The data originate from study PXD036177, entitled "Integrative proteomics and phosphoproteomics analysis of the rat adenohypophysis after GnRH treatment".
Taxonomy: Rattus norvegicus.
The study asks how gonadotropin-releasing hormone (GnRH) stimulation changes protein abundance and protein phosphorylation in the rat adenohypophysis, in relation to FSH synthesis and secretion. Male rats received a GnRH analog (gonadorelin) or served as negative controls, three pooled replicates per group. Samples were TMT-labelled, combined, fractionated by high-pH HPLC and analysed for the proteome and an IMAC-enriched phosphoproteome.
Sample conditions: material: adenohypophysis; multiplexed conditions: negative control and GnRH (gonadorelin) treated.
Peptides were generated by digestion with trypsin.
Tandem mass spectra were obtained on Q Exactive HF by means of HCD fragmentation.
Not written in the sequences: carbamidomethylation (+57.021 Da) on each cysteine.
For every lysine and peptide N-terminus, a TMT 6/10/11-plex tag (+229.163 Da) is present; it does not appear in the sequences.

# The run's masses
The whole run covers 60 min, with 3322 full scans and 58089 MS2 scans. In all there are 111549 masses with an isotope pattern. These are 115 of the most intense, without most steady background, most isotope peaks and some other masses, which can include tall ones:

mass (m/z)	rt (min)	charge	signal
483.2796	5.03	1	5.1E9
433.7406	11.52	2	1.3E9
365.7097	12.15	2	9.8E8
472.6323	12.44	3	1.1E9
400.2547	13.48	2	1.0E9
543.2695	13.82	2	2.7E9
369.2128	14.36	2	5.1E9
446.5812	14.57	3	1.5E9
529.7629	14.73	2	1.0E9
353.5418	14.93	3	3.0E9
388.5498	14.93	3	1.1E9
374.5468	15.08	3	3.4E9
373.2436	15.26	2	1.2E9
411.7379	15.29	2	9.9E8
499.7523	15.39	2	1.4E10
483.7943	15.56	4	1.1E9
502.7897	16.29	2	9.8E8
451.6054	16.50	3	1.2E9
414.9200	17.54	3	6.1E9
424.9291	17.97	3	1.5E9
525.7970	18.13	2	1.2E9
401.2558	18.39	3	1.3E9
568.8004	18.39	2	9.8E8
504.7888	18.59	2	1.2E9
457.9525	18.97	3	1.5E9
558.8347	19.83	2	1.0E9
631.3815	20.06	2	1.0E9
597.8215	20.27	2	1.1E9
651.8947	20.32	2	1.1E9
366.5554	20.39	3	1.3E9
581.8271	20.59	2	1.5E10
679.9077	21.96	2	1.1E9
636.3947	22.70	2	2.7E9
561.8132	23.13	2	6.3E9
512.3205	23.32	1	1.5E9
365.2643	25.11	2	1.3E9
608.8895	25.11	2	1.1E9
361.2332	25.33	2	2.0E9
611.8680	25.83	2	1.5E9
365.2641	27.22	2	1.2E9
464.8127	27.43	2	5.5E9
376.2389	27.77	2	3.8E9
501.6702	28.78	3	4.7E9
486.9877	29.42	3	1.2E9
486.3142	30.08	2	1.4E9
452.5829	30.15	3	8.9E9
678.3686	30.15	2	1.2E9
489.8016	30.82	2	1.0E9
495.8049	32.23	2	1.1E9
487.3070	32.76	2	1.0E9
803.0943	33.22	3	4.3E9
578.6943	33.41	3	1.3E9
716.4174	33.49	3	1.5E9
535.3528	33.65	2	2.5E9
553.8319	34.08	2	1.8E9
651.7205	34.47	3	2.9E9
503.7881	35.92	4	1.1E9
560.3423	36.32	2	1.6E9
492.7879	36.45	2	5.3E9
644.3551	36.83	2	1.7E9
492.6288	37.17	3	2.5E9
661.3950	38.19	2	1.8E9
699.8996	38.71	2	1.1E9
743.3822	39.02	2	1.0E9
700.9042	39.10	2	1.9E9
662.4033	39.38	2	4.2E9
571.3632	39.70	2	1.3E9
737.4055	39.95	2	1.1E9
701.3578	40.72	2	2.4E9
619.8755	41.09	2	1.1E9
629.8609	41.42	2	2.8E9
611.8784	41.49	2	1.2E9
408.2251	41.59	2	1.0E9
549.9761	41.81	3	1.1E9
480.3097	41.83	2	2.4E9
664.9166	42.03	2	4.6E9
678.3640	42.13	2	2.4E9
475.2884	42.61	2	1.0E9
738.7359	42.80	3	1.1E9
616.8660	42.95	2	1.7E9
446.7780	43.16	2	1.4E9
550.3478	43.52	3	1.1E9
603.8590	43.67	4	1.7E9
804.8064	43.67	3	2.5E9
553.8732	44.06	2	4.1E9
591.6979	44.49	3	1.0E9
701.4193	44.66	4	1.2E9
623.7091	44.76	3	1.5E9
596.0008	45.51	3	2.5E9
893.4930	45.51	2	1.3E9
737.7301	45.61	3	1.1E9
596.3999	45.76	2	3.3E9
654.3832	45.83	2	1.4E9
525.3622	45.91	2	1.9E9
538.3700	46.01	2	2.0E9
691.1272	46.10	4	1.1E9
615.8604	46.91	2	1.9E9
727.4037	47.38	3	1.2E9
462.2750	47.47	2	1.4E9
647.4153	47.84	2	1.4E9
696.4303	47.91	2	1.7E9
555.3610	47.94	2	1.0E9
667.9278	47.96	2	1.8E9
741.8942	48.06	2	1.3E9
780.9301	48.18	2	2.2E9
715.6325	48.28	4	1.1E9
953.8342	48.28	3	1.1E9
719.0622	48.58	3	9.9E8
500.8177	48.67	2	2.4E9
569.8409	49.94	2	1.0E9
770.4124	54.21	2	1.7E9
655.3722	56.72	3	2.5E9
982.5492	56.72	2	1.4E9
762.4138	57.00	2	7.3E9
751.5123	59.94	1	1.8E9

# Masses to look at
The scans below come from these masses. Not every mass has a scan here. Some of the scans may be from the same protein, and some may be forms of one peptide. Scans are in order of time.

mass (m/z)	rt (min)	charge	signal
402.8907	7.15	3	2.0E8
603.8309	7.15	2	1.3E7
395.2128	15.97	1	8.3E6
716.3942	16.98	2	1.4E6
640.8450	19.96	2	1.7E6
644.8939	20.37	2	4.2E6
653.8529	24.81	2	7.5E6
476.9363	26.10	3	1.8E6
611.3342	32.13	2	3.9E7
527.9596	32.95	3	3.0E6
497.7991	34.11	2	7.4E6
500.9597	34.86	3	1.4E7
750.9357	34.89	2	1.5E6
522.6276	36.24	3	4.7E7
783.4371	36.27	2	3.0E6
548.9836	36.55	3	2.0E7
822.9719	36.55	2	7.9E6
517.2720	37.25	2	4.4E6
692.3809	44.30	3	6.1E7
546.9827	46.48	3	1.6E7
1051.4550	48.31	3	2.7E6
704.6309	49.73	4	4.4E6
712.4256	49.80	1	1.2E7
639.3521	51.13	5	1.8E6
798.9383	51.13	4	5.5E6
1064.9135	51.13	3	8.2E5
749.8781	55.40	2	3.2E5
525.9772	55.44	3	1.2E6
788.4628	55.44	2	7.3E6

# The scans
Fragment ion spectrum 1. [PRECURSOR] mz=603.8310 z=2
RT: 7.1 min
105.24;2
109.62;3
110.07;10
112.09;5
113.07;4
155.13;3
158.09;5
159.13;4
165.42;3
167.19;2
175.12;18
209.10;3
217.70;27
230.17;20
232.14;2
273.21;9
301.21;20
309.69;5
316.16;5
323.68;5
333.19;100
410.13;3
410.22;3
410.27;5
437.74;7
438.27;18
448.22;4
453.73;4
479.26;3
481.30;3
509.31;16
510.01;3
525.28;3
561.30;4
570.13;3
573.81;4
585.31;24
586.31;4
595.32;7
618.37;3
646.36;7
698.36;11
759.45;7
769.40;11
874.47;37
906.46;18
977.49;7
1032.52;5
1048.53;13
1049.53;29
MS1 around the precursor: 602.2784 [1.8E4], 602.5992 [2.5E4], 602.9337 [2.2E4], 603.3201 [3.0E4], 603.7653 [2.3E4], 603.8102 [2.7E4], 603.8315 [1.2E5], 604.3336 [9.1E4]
Assignments: y1 175.12; y2 232.14; y3 333.19; y4 448.22; y5 561.30; y6 698.36; y7 769.40; y8 906.46; y8²⁺ 453.73; b1 301.21; b2 438.27; b3 509.31; b4 646.36; b4²⁺ 323.68; b5 759.45; b6 874.47; b6²⁺ 437.74; y1-NH3 158.09; y3-NH3 316.16; b7-H2O²⁺ 479.26; a1 273.21; a2 410.27; a3 481.30; a4 618.37; precursor-NH3²⁺ 595.32; int HA 209.10; immonium H 110.07; immonium R-NH3 112.09; intact tag 230.17
Leading candidate: AHAHLDTGR, firm

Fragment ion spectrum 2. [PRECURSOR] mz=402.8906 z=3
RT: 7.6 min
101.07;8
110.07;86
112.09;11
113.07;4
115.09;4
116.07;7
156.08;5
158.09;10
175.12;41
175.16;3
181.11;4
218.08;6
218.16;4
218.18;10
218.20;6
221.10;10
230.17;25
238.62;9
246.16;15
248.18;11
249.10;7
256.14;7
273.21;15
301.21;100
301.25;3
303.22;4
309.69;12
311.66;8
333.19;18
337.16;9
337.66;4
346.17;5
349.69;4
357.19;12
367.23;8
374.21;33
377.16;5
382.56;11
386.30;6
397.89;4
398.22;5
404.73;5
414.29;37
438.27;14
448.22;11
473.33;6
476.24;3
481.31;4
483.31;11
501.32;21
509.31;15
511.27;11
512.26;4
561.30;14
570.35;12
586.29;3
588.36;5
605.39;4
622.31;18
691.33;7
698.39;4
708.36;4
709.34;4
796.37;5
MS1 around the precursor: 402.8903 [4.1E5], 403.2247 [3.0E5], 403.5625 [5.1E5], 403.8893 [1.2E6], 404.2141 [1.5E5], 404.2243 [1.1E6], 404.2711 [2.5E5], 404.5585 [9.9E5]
Same neutral mass as scan 1, at another charge. Recurring here: scan 1's b1, b2, b3, y1, y3, y4 and y5.
Assignments: y1 175.12; y3 333.19; y4 448.22; y5 561.30; y6²⁺ 349.69; b1 301.21; b2 438.27; b3 509.31; y1-NH3 158.09; a1 273.21; a3 481.31; int HAH 346.17; immonium H 110.07; immonium R-NH3 112.09; intact tag 230.17
Leading candidate: AHAHLDTGR, firm

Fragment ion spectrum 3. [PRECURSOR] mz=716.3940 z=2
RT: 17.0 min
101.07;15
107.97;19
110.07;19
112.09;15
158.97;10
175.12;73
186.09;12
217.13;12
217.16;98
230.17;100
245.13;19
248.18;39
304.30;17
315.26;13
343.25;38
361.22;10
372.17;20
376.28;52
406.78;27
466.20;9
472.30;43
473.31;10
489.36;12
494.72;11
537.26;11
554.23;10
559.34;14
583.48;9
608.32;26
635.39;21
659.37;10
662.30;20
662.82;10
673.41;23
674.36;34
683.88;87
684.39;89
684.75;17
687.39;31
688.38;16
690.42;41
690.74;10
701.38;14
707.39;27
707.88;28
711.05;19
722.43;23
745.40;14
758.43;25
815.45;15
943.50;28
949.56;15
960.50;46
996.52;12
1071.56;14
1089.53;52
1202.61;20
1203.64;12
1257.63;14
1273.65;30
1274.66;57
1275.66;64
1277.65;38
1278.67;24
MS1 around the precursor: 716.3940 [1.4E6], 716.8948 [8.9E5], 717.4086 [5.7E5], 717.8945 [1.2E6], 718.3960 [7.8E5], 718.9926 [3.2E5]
Assignments: y1 175.12; y3 361.22; y6 674.36; y7 745.40; y9 960.50; y10 1089.53; b1 343.25; b2 472.30; b3 559.34; b4 687.39; b5 758.43; b6 815.45; b7 943.50; b8 1071.56; y2-NH3 245.13; a1 315.26; precursor-H2O²⁺ 707.39; precursor-NH3²⁺ 707.88; immonium Q 101.07; immonium R-NH3 112.09; intact tag 230.17
Leading candidate: LESQAGQQVSR, firm

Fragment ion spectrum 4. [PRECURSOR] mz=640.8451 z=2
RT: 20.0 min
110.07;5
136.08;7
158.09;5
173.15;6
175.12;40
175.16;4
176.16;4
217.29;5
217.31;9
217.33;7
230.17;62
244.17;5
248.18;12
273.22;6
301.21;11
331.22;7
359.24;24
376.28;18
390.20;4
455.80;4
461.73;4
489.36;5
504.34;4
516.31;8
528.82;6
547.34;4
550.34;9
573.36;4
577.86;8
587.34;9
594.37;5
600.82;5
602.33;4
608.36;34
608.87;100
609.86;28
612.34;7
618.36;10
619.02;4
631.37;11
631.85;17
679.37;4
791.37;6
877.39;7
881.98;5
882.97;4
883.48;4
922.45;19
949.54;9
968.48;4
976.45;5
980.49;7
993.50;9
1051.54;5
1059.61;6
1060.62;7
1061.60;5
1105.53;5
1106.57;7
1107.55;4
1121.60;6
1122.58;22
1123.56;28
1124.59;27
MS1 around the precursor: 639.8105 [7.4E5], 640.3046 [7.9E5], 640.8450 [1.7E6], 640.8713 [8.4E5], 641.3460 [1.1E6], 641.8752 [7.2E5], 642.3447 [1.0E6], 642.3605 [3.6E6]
Assignments: y1 175.12; y3 359.24; y5 602.33; y8 980.49; b1 301.21; b3 516.31; b4 679.37; b6 922.45; b7 993.50; b8 1106.57; y1-NH3 158.09; b7-NH3 976.45; a1 273.22; precursor-H2O²⁺ 631.85; immonium Y 136.08; intact tag 230.17
Leading candidate: ASQYQDAIR, firm

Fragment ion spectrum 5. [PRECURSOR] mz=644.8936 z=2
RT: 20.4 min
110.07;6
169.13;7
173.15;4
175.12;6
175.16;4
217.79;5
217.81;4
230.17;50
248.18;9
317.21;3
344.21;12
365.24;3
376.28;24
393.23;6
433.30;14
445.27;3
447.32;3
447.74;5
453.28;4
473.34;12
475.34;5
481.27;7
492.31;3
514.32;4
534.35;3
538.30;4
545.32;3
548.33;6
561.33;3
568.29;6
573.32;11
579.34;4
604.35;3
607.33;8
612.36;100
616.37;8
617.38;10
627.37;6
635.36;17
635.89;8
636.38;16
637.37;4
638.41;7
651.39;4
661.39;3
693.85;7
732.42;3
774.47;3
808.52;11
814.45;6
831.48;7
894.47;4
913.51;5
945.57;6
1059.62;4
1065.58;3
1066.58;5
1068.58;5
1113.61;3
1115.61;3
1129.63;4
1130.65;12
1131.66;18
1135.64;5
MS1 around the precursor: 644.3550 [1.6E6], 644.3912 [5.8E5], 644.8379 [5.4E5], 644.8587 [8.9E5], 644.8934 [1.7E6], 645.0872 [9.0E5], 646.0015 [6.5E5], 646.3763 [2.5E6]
Assignments: y1 376.28; y2 475.34; y3 638.41; y5 808.52; y6 945.57; b1 344.21; b2 481.27; b3 538.30; b4 651.39; b5 814.45; b6 913.51; a2 453.28; precursor-H2O²⁺ 635.89; precursor-NH3²⁺ 636.38; immonium H 110.07; intact tag 230.17
Leading candidate: NHGLYVK, firm

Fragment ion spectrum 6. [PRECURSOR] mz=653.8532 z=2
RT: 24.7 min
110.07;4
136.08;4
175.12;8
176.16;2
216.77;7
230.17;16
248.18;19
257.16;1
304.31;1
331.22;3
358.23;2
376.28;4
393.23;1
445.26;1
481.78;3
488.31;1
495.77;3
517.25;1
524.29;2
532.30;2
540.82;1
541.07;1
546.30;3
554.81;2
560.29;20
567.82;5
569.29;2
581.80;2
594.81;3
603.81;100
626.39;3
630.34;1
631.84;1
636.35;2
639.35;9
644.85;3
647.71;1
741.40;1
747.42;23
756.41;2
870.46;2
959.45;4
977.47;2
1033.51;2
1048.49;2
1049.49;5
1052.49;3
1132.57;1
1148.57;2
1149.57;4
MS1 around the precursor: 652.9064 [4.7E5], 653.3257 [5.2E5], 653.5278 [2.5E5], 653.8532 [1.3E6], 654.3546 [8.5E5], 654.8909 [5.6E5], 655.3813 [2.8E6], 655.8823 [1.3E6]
Assignments: y1 175.12; y6 747.42; b1 331.22; b2 445.26; b3 560.29; precursor-H2O²⁺ 644.85; intact tag 230.17
Leading candidate: TNDPNTLFR, good

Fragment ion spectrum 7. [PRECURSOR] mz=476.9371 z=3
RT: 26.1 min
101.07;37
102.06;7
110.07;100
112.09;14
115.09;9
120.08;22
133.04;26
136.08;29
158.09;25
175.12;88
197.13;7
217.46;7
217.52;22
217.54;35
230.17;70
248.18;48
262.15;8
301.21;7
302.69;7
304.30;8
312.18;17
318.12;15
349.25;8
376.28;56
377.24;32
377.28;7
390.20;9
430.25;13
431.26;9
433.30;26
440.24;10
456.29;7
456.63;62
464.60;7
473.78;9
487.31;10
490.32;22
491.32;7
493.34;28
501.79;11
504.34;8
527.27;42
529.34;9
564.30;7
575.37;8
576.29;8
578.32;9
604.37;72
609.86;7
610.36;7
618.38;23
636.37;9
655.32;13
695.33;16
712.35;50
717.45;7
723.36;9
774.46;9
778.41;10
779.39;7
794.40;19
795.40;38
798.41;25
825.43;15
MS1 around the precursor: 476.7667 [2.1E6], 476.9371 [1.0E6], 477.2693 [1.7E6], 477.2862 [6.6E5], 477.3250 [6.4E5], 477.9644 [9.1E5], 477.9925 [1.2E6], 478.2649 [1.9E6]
Assignments: y1 175.12; y2 312.18; y3 440.24; y4 527.27; y5 655.32; y6 712.35; y7 825.43; b1 377.24; b3 604.37; b4 717.45; b5 774.46; y1-NH3 158.09; y6-NH3 695.33; a1 349.25; immonium Q 101.07; immonium H 110.07; immonium R-NH3 112.09; immonium F 120.08; intact tag 230.17
Leading candidate: FVQLGQSQHR, firm

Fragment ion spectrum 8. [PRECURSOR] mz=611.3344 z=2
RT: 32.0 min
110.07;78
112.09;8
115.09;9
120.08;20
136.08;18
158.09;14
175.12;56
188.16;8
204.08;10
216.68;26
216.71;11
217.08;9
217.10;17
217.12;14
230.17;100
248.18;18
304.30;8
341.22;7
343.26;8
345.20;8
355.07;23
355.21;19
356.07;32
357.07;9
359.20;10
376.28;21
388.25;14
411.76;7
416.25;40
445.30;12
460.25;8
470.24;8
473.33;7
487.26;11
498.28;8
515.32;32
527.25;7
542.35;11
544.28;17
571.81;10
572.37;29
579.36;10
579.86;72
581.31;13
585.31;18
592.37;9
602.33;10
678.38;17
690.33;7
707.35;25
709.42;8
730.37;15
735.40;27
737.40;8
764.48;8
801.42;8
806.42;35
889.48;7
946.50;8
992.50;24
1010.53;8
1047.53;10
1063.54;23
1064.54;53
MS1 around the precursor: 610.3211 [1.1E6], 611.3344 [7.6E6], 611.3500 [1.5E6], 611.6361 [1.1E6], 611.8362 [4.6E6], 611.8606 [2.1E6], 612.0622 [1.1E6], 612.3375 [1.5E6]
Assignments: y1 175.12; y5 487.26; y6 544.28; y7 707.35; y8 806.42; b1 416.25; b2 515.32; b3 678.38; b4 735.40; b6 889.48; b7 946.50; b8 1047.53; y1-NH3 158.09; y5-NH3 470.24; y6-NH3 527.25; y7-NH3 690.33; a1 388.25; precursor-H2O²⁺ 602.33; immonium R-NH3 112.09; immonium Y 136.08; intact tag 230.17
Leading candidate: WVYGPGGTR, firm

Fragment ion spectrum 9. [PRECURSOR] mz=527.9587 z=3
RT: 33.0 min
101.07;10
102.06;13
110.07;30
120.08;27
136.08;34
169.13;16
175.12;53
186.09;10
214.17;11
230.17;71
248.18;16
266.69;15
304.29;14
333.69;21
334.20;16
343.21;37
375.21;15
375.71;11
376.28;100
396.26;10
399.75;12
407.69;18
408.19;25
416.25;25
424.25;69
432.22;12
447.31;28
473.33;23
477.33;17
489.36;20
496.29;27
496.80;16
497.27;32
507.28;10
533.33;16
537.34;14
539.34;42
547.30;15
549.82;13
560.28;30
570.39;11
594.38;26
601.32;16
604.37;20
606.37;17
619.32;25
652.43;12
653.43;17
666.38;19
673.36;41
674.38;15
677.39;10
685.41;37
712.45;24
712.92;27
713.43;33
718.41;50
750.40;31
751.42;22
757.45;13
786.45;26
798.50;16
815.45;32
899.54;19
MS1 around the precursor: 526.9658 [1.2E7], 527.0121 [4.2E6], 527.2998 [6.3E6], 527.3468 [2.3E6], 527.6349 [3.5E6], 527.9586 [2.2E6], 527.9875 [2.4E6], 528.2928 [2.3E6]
Assignments: y1 175.12; y4 619.32; y6 815.45; b2 424.25; b3 537.34; b4 666.38; b4²⁺ 333.69; y4-H2O 601.32; b5-H2O²⁺ 375.21; a2 396.26; immonium E 102.06; immonium H 110.07; intact tag 230.17
Leading candidate: GHLETPVW(ox)IER, tentative

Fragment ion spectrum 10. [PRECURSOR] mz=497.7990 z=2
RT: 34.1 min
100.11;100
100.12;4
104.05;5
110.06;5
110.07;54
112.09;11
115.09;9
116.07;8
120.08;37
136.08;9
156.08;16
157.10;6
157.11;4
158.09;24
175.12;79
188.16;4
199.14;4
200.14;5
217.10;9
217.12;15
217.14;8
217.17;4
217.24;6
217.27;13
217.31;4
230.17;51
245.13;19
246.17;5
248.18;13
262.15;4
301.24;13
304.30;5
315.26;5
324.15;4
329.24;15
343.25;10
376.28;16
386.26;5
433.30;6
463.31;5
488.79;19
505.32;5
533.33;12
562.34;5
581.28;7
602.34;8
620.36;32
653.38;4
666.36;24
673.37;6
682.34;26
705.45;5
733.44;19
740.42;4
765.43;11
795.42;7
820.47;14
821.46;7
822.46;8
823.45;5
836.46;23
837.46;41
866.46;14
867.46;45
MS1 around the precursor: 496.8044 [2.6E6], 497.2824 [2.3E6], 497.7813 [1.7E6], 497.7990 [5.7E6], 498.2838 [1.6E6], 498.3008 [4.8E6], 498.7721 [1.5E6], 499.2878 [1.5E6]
Assignments: y1 175.12; y2 262.15; y6 666.36; b1 329.24; b2 386.26; b3 533.33; b4 620.36; b5 733.44; b6 820.47; y1-H2O 157.11; y1-NH3 158.09; y2-NH3 245.13; b4-H2O 602.34; a1 301.24; a5 705.45; precursor-H2O²⁺ 488.79; immonium R-NH3 112.09; immonium F 120.08; intact tag 230.17
Leading candidate: VGFSLSR, good

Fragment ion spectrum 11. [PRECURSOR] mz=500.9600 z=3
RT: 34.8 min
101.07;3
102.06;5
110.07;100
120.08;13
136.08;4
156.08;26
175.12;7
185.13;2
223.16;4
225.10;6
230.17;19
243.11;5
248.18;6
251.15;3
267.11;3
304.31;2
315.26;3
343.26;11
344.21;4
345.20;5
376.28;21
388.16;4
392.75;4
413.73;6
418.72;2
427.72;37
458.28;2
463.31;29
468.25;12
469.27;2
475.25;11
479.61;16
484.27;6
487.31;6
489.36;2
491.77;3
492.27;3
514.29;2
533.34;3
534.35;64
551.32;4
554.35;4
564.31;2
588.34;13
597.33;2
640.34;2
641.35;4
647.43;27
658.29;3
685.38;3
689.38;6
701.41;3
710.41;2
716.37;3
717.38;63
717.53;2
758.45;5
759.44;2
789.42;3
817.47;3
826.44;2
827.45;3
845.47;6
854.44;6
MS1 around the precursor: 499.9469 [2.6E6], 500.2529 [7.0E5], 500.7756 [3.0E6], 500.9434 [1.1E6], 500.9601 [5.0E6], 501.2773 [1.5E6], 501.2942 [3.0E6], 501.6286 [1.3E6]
Assignments: y1 376.28; y2 463.31; y3 534.35; y4 647.43; y5²⁺ 392.75; b1 344.21; b2 475.25; b3 588.34; b4 717.38; b5 854.44; b5²⁺ 427.72; b6²⁺ 484.27; y2-H2O²⁺ 223.16; a4 689.38; int LA 185.13; int HL 251.15; int EH 267.11; immonium E 102.06; immonium H 110.07; intact tag 230.17
Leading candidate: NMLEHLASK, firm

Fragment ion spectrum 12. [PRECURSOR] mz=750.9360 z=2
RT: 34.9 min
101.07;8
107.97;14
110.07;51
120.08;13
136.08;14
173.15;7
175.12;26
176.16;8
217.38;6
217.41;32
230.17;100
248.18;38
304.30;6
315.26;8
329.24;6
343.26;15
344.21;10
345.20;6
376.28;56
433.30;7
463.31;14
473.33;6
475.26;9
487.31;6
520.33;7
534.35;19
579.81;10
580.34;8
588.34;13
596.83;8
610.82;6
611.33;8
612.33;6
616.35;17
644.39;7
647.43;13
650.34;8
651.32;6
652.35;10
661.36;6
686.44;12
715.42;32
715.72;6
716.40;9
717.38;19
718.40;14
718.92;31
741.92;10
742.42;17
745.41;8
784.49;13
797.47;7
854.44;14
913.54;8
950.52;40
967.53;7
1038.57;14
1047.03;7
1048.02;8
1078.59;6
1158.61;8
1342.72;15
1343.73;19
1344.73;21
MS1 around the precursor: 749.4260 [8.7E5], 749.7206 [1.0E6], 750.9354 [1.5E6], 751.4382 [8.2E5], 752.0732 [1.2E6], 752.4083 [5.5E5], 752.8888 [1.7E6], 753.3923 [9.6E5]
The same neutral mass as scan 11, at another charge and at about the same time. The peaks in common include scan 11's b2, b3, b4, b5, y1, y2, y3 and y4.
Assignments: y1 376.28; y2 463.31; y3 534.35; y4 647.43; y5 784.49; y6 913.54; b1 344.21; b2 475.26; b3 588.34; b4 717.38; b5 854.44; b6 967.53; b7 1038.57; precursor-NH3²⁺ 742.42; immonium H 110.07; intact tag 230.17
Leading candidate: NMLEHLASK, firm

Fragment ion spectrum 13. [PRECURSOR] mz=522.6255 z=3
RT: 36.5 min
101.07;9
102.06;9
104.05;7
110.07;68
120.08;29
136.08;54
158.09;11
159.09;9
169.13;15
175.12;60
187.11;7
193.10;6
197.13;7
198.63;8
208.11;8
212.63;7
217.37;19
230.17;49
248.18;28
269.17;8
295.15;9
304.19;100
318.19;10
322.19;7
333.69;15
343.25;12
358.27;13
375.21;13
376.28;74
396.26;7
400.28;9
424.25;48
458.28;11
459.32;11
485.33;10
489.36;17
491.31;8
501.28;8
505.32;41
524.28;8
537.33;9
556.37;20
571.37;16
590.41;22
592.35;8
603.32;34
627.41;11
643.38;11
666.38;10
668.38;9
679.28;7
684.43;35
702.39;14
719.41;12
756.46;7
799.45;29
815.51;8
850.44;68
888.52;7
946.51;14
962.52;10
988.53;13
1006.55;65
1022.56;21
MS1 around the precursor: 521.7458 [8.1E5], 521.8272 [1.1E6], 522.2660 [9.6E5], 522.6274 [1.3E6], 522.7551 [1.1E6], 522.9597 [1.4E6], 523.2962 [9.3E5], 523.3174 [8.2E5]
Assignments: y1 175.12; y4 603.32; y5 702.39; y6 799.45; b2 424.25; b2²⁺ 212.63; b3 537.33; b3²⁺ 269.17; b4 666.38; b4²⁺ 333.69; y1-NH3 158.09; b5-H2O²⁺ 375.21; a2 396.26; immonium E 102.06; immonium H 110.07; immonium W 159.09; intact tag 230.17
Leading candidate: GHLETPVWIER, firm

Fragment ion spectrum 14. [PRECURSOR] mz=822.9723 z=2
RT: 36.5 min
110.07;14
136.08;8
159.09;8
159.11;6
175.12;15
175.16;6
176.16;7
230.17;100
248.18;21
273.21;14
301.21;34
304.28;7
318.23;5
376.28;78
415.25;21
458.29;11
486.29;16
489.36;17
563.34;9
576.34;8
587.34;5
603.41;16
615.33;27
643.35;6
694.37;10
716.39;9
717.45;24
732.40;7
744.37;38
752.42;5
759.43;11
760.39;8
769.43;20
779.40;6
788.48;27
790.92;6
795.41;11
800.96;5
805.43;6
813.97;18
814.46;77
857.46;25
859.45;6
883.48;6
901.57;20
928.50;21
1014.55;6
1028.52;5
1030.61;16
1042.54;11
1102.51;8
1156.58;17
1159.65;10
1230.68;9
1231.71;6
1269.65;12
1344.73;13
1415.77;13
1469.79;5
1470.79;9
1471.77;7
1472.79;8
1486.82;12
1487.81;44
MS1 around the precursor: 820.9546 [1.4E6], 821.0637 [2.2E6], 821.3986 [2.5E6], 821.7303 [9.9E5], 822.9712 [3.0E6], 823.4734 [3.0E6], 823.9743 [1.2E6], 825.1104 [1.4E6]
Assignments: y1 376.28; y2 489.36; y3 603.41; y4 717.45; y5 788.48; y6 901.57; y7 1030.61; y8 1159.65; y9 1230.68; y10 1344.73; b1 301.21; b2 415.25; b3 486.29; b4 615.33; b5 744.37; b6 857.46; b7 928.50; b8 1042.54; b9 1156.58; b10 1269.65; a1 273.21; a3 458.29; a4 587.34; a8 1014.55; precursor-H2O²⁺ 813.97; precursor-NH3²⁺ 814.46; intact tag 230.17
Leading candidate: ANAEELANNLK, firm

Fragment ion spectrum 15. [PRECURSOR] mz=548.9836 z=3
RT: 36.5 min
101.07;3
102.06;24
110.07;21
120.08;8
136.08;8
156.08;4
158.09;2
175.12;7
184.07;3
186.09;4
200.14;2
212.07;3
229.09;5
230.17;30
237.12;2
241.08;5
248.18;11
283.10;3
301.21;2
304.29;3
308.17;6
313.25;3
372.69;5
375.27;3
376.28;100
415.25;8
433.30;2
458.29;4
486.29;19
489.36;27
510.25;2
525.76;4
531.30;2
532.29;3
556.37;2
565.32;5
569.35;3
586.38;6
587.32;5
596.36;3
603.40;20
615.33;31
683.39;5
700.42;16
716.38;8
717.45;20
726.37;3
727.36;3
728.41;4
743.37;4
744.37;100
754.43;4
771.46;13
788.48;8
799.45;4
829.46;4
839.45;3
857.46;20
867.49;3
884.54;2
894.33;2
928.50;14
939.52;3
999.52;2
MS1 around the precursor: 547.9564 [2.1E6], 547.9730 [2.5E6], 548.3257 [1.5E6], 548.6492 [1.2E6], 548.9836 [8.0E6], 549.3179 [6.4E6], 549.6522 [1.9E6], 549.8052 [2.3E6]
Same neutral mass as scan 14, in a different charge state and at about the same time. Recurring here: scan 14's b4, b5, b6, b7, y1, y2, y3 and y5.
Assignments: y1 376.28; y2 489.36; y3 603.40; y5 788.48; b1 301.21; b2 415.25; b3 486.29; b4 615.33; b5 744.37; b6 857.46; b7 928.50; y3-NH3 586.38; y4-NH3 700.42; y5-NH3 771.46; y6-NH3 884.54; b6-H2O 839.45; a5 716.38; a6 829.46; int NA-CO 158.09; int NA 186.09; int NN 229.09; immonium E 102.06; intact tag 230.17
Leading candidate: ANAEELANNLK, firm

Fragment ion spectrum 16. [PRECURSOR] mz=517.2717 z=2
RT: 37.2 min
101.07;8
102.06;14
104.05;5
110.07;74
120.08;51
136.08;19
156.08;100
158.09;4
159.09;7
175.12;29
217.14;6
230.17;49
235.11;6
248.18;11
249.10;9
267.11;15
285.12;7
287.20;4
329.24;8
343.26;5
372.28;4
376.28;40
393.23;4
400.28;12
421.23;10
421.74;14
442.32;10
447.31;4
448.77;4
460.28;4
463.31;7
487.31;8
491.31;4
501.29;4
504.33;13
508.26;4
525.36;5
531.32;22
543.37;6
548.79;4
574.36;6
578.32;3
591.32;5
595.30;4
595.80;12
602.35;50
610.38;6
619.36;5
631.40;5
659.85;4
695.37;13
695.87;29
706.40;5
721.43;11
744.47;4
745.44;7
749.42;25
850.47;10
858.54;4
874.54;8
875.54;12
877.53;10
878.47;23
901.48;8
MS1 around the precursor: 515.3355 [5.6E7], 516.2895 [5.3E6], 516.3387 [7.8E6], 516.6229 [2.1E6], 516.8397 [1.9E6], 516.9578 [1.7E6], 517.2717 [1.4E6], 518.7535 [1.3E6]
Assignments: y1 156.08; y2 285.12; b1 287.20; b2 400.28; b3 531.32; b4 602.35; b5 749.42; b6 878.47; y2-H2O 267.11; a2 372.28; a4 574.36; a5 721.43; a6 850.47; immonium E 102.06; immonium M 104.05; immonium H 110.07; immonium F 120.08; intact tag 230.17
Leading candidate: GLMAFEH, firm

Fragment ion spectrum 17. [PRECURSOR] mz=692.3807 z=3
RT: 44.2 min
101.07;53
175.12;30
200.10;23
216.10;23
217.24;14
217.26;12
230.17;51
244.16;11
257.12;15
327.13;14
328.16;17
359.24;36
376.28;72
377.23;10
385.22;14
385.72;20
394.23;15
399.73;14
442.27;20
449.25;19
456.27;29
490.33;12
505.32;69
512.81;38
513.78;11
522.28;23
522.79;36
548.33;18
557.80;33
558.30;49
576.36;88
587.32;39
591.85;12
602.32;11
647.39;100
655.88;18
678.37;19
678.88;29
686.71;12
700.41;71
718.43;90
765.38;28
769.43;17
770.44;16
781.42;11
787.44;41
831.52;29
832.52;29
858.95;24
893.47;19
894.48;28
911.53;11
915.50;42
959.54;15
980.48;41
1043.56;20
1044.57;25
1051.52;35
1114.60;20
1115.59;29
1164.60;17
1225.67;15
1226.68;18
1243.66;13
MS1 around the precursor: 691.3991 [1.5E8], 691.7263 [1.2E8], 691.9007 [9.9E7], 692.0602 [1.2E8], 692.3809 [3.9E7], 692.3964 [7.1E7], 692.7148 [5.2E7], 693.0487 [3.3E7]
Compared with scan 4, the neutral mass is about 794.44 Da heavier. Shared peaks include that scan's y1, y3, y5 and y8.
Assignments: y1 175.12; y3 359.24; y5 602.32; y6 765.38; y8 980.48; y9 1051.52; y10 1164.60; b4²⁺ 399.73; b5 911.53; b5²⁺ 456.27; b6²⁺ 512.81; b7²⁺ 548.33; b8²⁺ 591.85; b9²⁺ 655.88; b12²⁺ 858.95; b4-NH3 781.42; precursor-NH3³⁺ 686.71; immonium Q 101.07; intact tag 230.17
Leading candidate: REPWLLASQYQDAIR, firm
Likely co-fragmented peptide: IEDLSQQAQLAAAEK/3 at m/z 691.73, with y1 376.28; y2 505.32; y3 576.36; b3 587.32; y4 647.39; b4 700.41; y5 718.43; b5 787.44; y6 831.52; b6 915.50; b7 1043.56; b8 1114.60

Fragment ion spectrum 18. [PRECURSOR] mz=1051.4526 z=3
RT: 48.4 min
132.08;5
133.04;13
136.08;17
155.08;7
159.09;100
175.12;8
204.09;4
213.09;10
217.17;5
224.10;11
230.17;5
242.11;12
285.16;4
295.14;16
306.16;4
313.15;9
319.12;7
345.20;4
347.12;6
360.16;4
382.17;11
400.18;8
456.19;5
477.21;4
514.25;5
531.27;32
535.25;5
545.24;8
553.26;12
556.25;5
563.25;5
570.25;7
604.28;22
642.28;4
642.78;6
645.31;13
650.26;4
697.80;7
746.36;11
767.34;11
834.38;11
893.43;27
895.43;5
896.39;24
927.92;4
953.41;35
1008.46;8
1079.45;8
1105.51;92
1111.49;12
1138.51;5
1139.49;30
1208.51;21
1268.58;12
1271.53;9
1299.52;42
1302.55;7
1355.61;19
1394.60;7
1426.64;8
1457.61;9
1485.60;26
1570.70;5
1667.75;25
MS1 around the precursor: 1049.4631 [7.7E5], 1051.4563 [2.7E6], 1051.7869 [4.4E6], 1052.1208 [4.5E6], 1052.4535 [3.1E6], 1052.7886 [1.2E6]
Assignments: y1 175.12; y2 306.16; y4 531.27; y5 645.31; y6 746.36; y7 893.43; y8 1008.46; y9 1105.51; y9²⁺ 553.26; y10 1268.58; y11 1355.61; y12 1426.64; y14 1570.70; y15 1667.75; y15²⁺ 834.38; b1 345.20; b4 604.28; b5 767.34; b6 896.39; b7 953.41; b8 1139.49; b9 1299.52; b10 1485.60; y4-NH3 514.25; a8 1111.49; a9 1271.53; a10 1457.61; int PG 155.08; int PD 213.09; int PGS-H2O 224.10; int PGS 242.11; int TNP-H2O 295.14; int TNP 313.15; int WC-CO 319.12; int WC 347.12; int PDF 360.16; int PGSAS 400.18; int PGSASY 563.25; immonium C(cam) 133.04; immonium Y 136.08; immonium W 159.09; intact tag 230.17
Leading candidate: DGSDYEGWCWPGSASYPDFTNPQMR, firm

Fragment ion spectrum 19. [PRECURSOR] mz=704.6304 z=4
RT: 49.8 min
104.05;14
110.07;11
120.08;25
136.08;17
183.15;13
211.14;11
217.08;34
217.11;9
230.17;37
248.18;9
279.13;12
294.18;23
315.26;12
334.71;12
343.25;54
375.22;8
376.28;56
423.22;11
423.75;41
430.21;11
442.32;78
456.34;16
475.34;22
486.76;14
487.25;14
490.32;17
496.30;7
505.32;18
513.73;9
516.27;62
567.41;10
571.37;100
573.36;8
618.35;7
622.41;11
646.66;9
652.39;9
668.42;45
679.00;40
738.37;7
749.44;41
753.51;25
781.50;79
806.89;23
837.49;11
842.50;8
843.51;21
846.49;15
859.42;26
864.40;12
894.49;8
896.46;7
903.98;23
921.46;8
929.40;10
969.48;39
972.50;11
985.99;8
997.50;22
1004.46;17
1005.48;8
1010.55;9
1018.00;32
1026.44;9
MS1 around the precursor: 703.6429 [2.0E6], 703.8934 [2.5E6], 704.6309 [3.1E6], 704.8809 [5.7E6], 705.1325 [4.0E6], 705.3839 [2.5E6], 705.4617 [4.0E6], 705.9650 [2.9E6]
Assignments: y1 376.28; y2 505.32; y3 652.39; y4 749.44; y4²⁺ 375.22; y5 846.49; y5²⁺ 423.75; y10²⁺ 738.37; y11²⁺ 806.89; y12²⁺ 864.40; y14²⁺ 969.48; y14³⁺ 646.66; y15²⁺ 1018.00; y15³⁺ 679.00; b1 343.25; b2 456.34; b3 571.37; b4 668.42; b5 781.50; b14²⁺ 903.98; a1 315.26; a5 753.51; int PL-CO 183.15; int PL 211.14; int DPLP 423.22; immonium H 110.07; immonium F 120.08; immonium Y 136.08; intact tag 230.17
Leading candidate: IIDPLPPIDHSEIDYPPFEK with a sodium ion in place of a proton (+21.982 Da); the site is not settled, good

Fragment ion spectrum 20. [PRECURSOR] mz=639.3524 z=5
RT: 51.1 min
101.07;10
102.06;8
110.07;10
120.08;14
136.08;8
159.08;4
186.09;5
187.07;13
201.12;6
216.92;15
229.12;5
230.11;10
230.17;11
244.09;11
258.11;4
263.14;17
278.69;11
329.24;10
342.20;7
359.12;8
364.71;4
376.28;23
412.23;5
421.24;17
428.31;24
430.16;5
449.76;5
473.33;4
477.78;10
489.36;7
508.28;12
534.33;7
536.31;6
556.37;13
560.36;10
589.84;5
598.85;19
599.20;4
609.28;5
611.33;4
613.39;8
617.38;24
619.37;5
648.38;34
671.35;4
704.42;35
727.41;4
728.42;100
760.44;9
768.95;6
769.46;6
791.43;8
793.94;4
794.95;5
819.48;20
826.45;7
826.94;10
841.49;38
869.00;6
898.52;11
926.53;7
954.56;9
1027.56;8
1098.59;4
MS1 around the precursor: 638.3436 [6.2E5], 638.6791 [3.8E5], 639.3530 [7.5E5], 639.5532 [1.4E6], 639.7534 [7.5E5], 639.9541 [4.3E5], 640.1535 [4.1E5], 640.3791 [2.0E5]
Assignments: y1 376.28; y3 560.36; y4 617.38; y5 704.42; y6²⁺ 421.24; y7 954.56; y7²⁺ 477.78; y8²⁺ 534.33; y9²⁺ 598.85; y10²⁺ 648.38; y12²⁺ 768.95; y13²⁺ 819.48; y14²⁺ 869.00; y15²⁺ 926.53; b1 329.24; b2 428.31; b3 556.37; b4 613.39; b5 728.42; b7 898.52; b8 1027.56; b9 1098.59; y6-H2O²⁺ 412.23; y9-H2O²⁺ 589.84; y12-NH3²⁺ 760.44; int GE-CO 159.08; int QG 186.09; int GE 187.07; int VT 201.12; int DI 229.12; int TQ 230.11; int NE 244.09; int GEA 258.11; int IVE 342.20; int NED 359.12; int ANED 430.16; immonium Q 101.07; immonium E 102.06; immonium H 110.07; intact tag 230.17; y12²⁺ isotope 769.46
Leading candidate: VVQGDIGEANEDVTQIVEILHSGPSK, firm

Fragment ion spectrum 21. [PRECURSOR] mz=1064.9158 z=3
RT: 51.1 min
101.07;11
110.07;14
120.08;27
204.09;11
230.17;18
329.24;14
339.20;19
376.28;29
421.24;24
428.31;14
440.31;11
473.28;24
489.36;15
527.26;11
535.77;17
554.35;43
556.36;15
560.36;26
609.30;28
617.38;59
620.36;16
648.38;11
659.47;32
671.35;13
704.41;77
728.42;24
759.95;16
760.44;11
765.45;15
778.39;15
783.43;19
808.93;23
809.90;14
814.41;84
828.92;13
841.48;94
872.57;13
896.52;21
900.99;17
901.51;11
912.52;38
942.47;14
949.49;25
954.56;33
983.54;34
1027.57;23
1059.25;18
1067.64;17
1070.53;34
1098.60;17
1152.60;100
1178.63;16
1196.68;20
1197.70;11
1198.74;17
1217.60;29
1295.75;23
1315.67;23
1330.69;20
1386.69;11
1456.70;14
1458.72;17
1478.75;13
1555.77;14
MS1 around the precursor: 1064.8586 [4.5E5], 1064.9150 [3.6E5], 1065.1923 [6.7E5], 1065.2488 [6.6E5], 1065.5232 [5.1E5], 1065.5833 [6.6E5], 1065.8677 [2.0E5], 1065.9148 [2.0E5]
Same neutral mass as scan 20, at another charge and at about the same time. Shared peaks include scan 20's b9, y1, y3, y4, y5, y6²⁺, y7 and y10²⁺.
Assignments: y1 376.28; y3 560.36; y4 617.38; y5 704.41; y6²⁺ 421.24; y7 954.56; y8 1067.64; y9 1196.68; y10 1295.75; y10²⁺ 648.38; b1 329.24; b2 428.31; b3 556.36; b5 728.42; b8 1027.57; b9 1098.60; b12 1456.70; b13 1555.77; y12-H2O²⁺ 759.95; y12-NH3²⁺ 760.44; immonium Q 101.07; immonium H 110.07; intact tag 230.17
Leading candidate: VVQGDIGEANEDVTQIVEILHSGPSK, firm

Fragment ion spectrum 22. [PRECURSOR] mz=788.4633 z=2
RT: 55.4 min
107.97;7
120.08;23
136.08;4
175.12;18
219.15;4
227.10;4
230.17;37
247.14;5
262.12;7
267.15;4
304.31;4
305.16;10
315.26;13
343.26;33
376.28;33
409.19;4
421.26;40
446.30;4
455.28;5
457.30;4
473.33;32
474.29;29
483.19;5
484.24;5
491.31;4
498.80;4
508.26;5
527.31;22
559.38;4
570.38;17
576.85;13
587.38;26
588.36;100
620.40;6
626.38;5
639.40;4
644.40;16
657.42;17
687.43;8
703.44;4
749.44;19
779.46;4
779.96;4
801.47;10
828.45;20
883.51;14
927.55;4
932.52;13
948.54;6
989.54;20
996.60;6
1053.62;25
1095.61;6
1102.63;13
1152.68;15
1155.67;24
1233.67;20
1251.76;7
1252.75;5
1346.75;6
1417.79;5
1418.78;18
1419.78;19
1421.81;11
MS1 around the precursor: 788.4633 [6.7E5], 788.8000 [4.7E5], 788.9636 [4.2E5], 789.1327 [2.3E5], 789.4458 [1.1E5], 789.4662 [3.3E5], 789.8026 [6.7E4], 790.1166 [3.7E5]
Assignments: y1 175.12; y3 421.26; y8 932.52; y9 989.54; y10 1102.63; y11 1233.67; b1 343.26; b2 474.29; b3 587.38; b4 644.40; b7 927.55; b9 1155.67; y2-NH3 305.16; b4-H2O 626.38; a1 315.26; a2 446.30; a3 559.38; precursor-H2O²⁺ 779.46; immonium F 120.08; intact tag 230.17; precursor-H2O²⁺ isotope 779.96
Leading candidate: LMLGPSVLDVFR, firm

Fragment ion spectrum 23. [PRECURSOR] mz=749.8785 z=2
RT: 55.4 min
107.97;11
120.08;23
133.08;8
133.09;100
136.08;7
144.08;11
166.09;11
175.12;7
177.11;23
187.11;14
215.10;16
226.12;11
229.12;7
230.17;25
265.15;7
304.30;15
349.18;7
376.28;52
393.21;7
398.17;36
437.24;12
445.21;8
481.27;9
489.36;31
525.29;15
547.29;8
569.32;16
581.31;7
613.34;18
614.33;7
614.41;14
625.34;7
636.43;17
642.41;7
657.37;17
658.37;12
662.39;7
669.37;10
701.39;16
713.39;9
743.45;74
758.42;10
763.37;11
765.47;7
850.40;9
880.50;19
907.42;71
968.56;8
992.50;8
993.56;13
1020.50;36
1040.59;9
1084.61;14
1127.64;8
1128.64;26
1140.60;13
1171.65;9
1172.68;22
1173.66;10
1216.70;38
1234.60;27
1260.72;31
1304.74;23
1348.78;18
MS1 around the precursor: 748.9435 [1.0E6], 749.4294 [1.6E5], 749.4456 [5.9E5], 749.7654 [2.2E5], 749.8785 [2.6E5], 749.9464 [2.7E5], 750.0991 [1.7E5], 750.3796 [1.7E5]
Assignments: y1 166.09; y2 265.15; b2 547.29; b4 763.37; b5 850.40; b6 907.42; b7 1020.50; b9 1234.60; a7 992.50; immonium F 120.08; intact tag 230.17
Leading candidate: WMSESGIVDVF, firm

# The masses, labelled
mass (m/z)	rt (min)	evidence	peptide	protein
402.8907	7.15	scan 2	AHAHLDTGR	Ganab
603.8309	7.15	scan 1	AHAHLDTGR	Ganab
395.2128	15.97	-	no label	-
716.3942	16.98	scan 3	LESQAGQQVSR	Tsc2
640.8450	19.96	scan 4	ASQYQDAIR	Ganab
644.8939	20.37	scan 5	NHGLYVK	Ganab
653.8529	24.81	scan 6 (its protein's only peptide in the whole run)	TNDPNTLFR	Rasal1 (rests on one peptide)
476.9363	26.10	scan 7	FVQLGQSQHR	Fig4
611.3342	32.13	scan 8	WVYGPGGTR	Dctn3l1
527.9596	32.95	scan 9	GHLETPVW(ox)IER (only a guess)	Ganab, if the peptide is right
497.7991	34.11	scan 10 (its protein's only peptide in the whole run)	VGFSLSR	Gpr108 (rests on one peptide)
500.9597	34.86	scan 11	NMLEHLASK	Ganab
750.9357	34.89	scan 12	NMLEHLASK	Ganab
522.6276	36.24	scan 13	GHLETPVWIER	Ganab
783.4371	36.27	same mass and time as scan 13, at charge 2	GHLETPVWIER	Ganab
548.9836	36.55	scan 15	ANAEELANNLK	Ddx42
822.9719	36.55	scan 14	ANAEELANNLK	Ddx42
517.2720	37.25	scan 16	GLMAFEH	Ganab
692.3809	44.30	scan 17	REPWLLASQYQDAIR	Ganab
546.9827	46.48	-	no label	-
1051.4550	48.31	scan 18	DGSDYEGWCWPGSASYPDFTNPQMR	Ganab
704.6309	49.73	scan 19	IIDPLPPIDHSEIDYPPFEK with a sodium ion in place of a proton (+21.982 Da) (unlocalised)	Ddx42
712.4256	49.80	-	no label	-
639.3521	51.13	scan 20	VVQGDIGEANEDVTQIVEILHSGPSK	Ddx42
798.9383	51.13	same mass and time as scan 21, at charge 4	VVQGDIGEANEDVTQIVEILHSGPSK	Ddx42
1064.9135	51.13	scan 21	VVQGDIGEANEDVTQIVEILHSGPSK	Ddx42
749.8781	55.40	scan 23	WMSESGIVDVF	Ganab
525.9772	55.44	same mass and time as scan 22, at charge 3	LMLGPSVLDVFR	Ganab
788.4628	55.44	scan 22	LMLGPSVLDVFR	Ganab

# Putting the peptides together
- Scans 1, 2, 4, 5, 11, 12, 13, 16, 17, 18, 22 and 23: 10 peptides of Glucosidase II alpha subunit (Ganab, D3ZAN3). These scans cover residues 174-180, 377-399, 473-481, 507-513, 516-540, 697-720 and 903-913 of its 966 residues. Scan 9 may belong here too.
- Scans 14, 15, 19, 20 and 21: 3 peptides of ATP-dependent RNA helicase DDX42 (Ddx42, A0A8I5ZLP6). These scans cover residues 250-269, 513-538 and 563-573 of its 983 residues.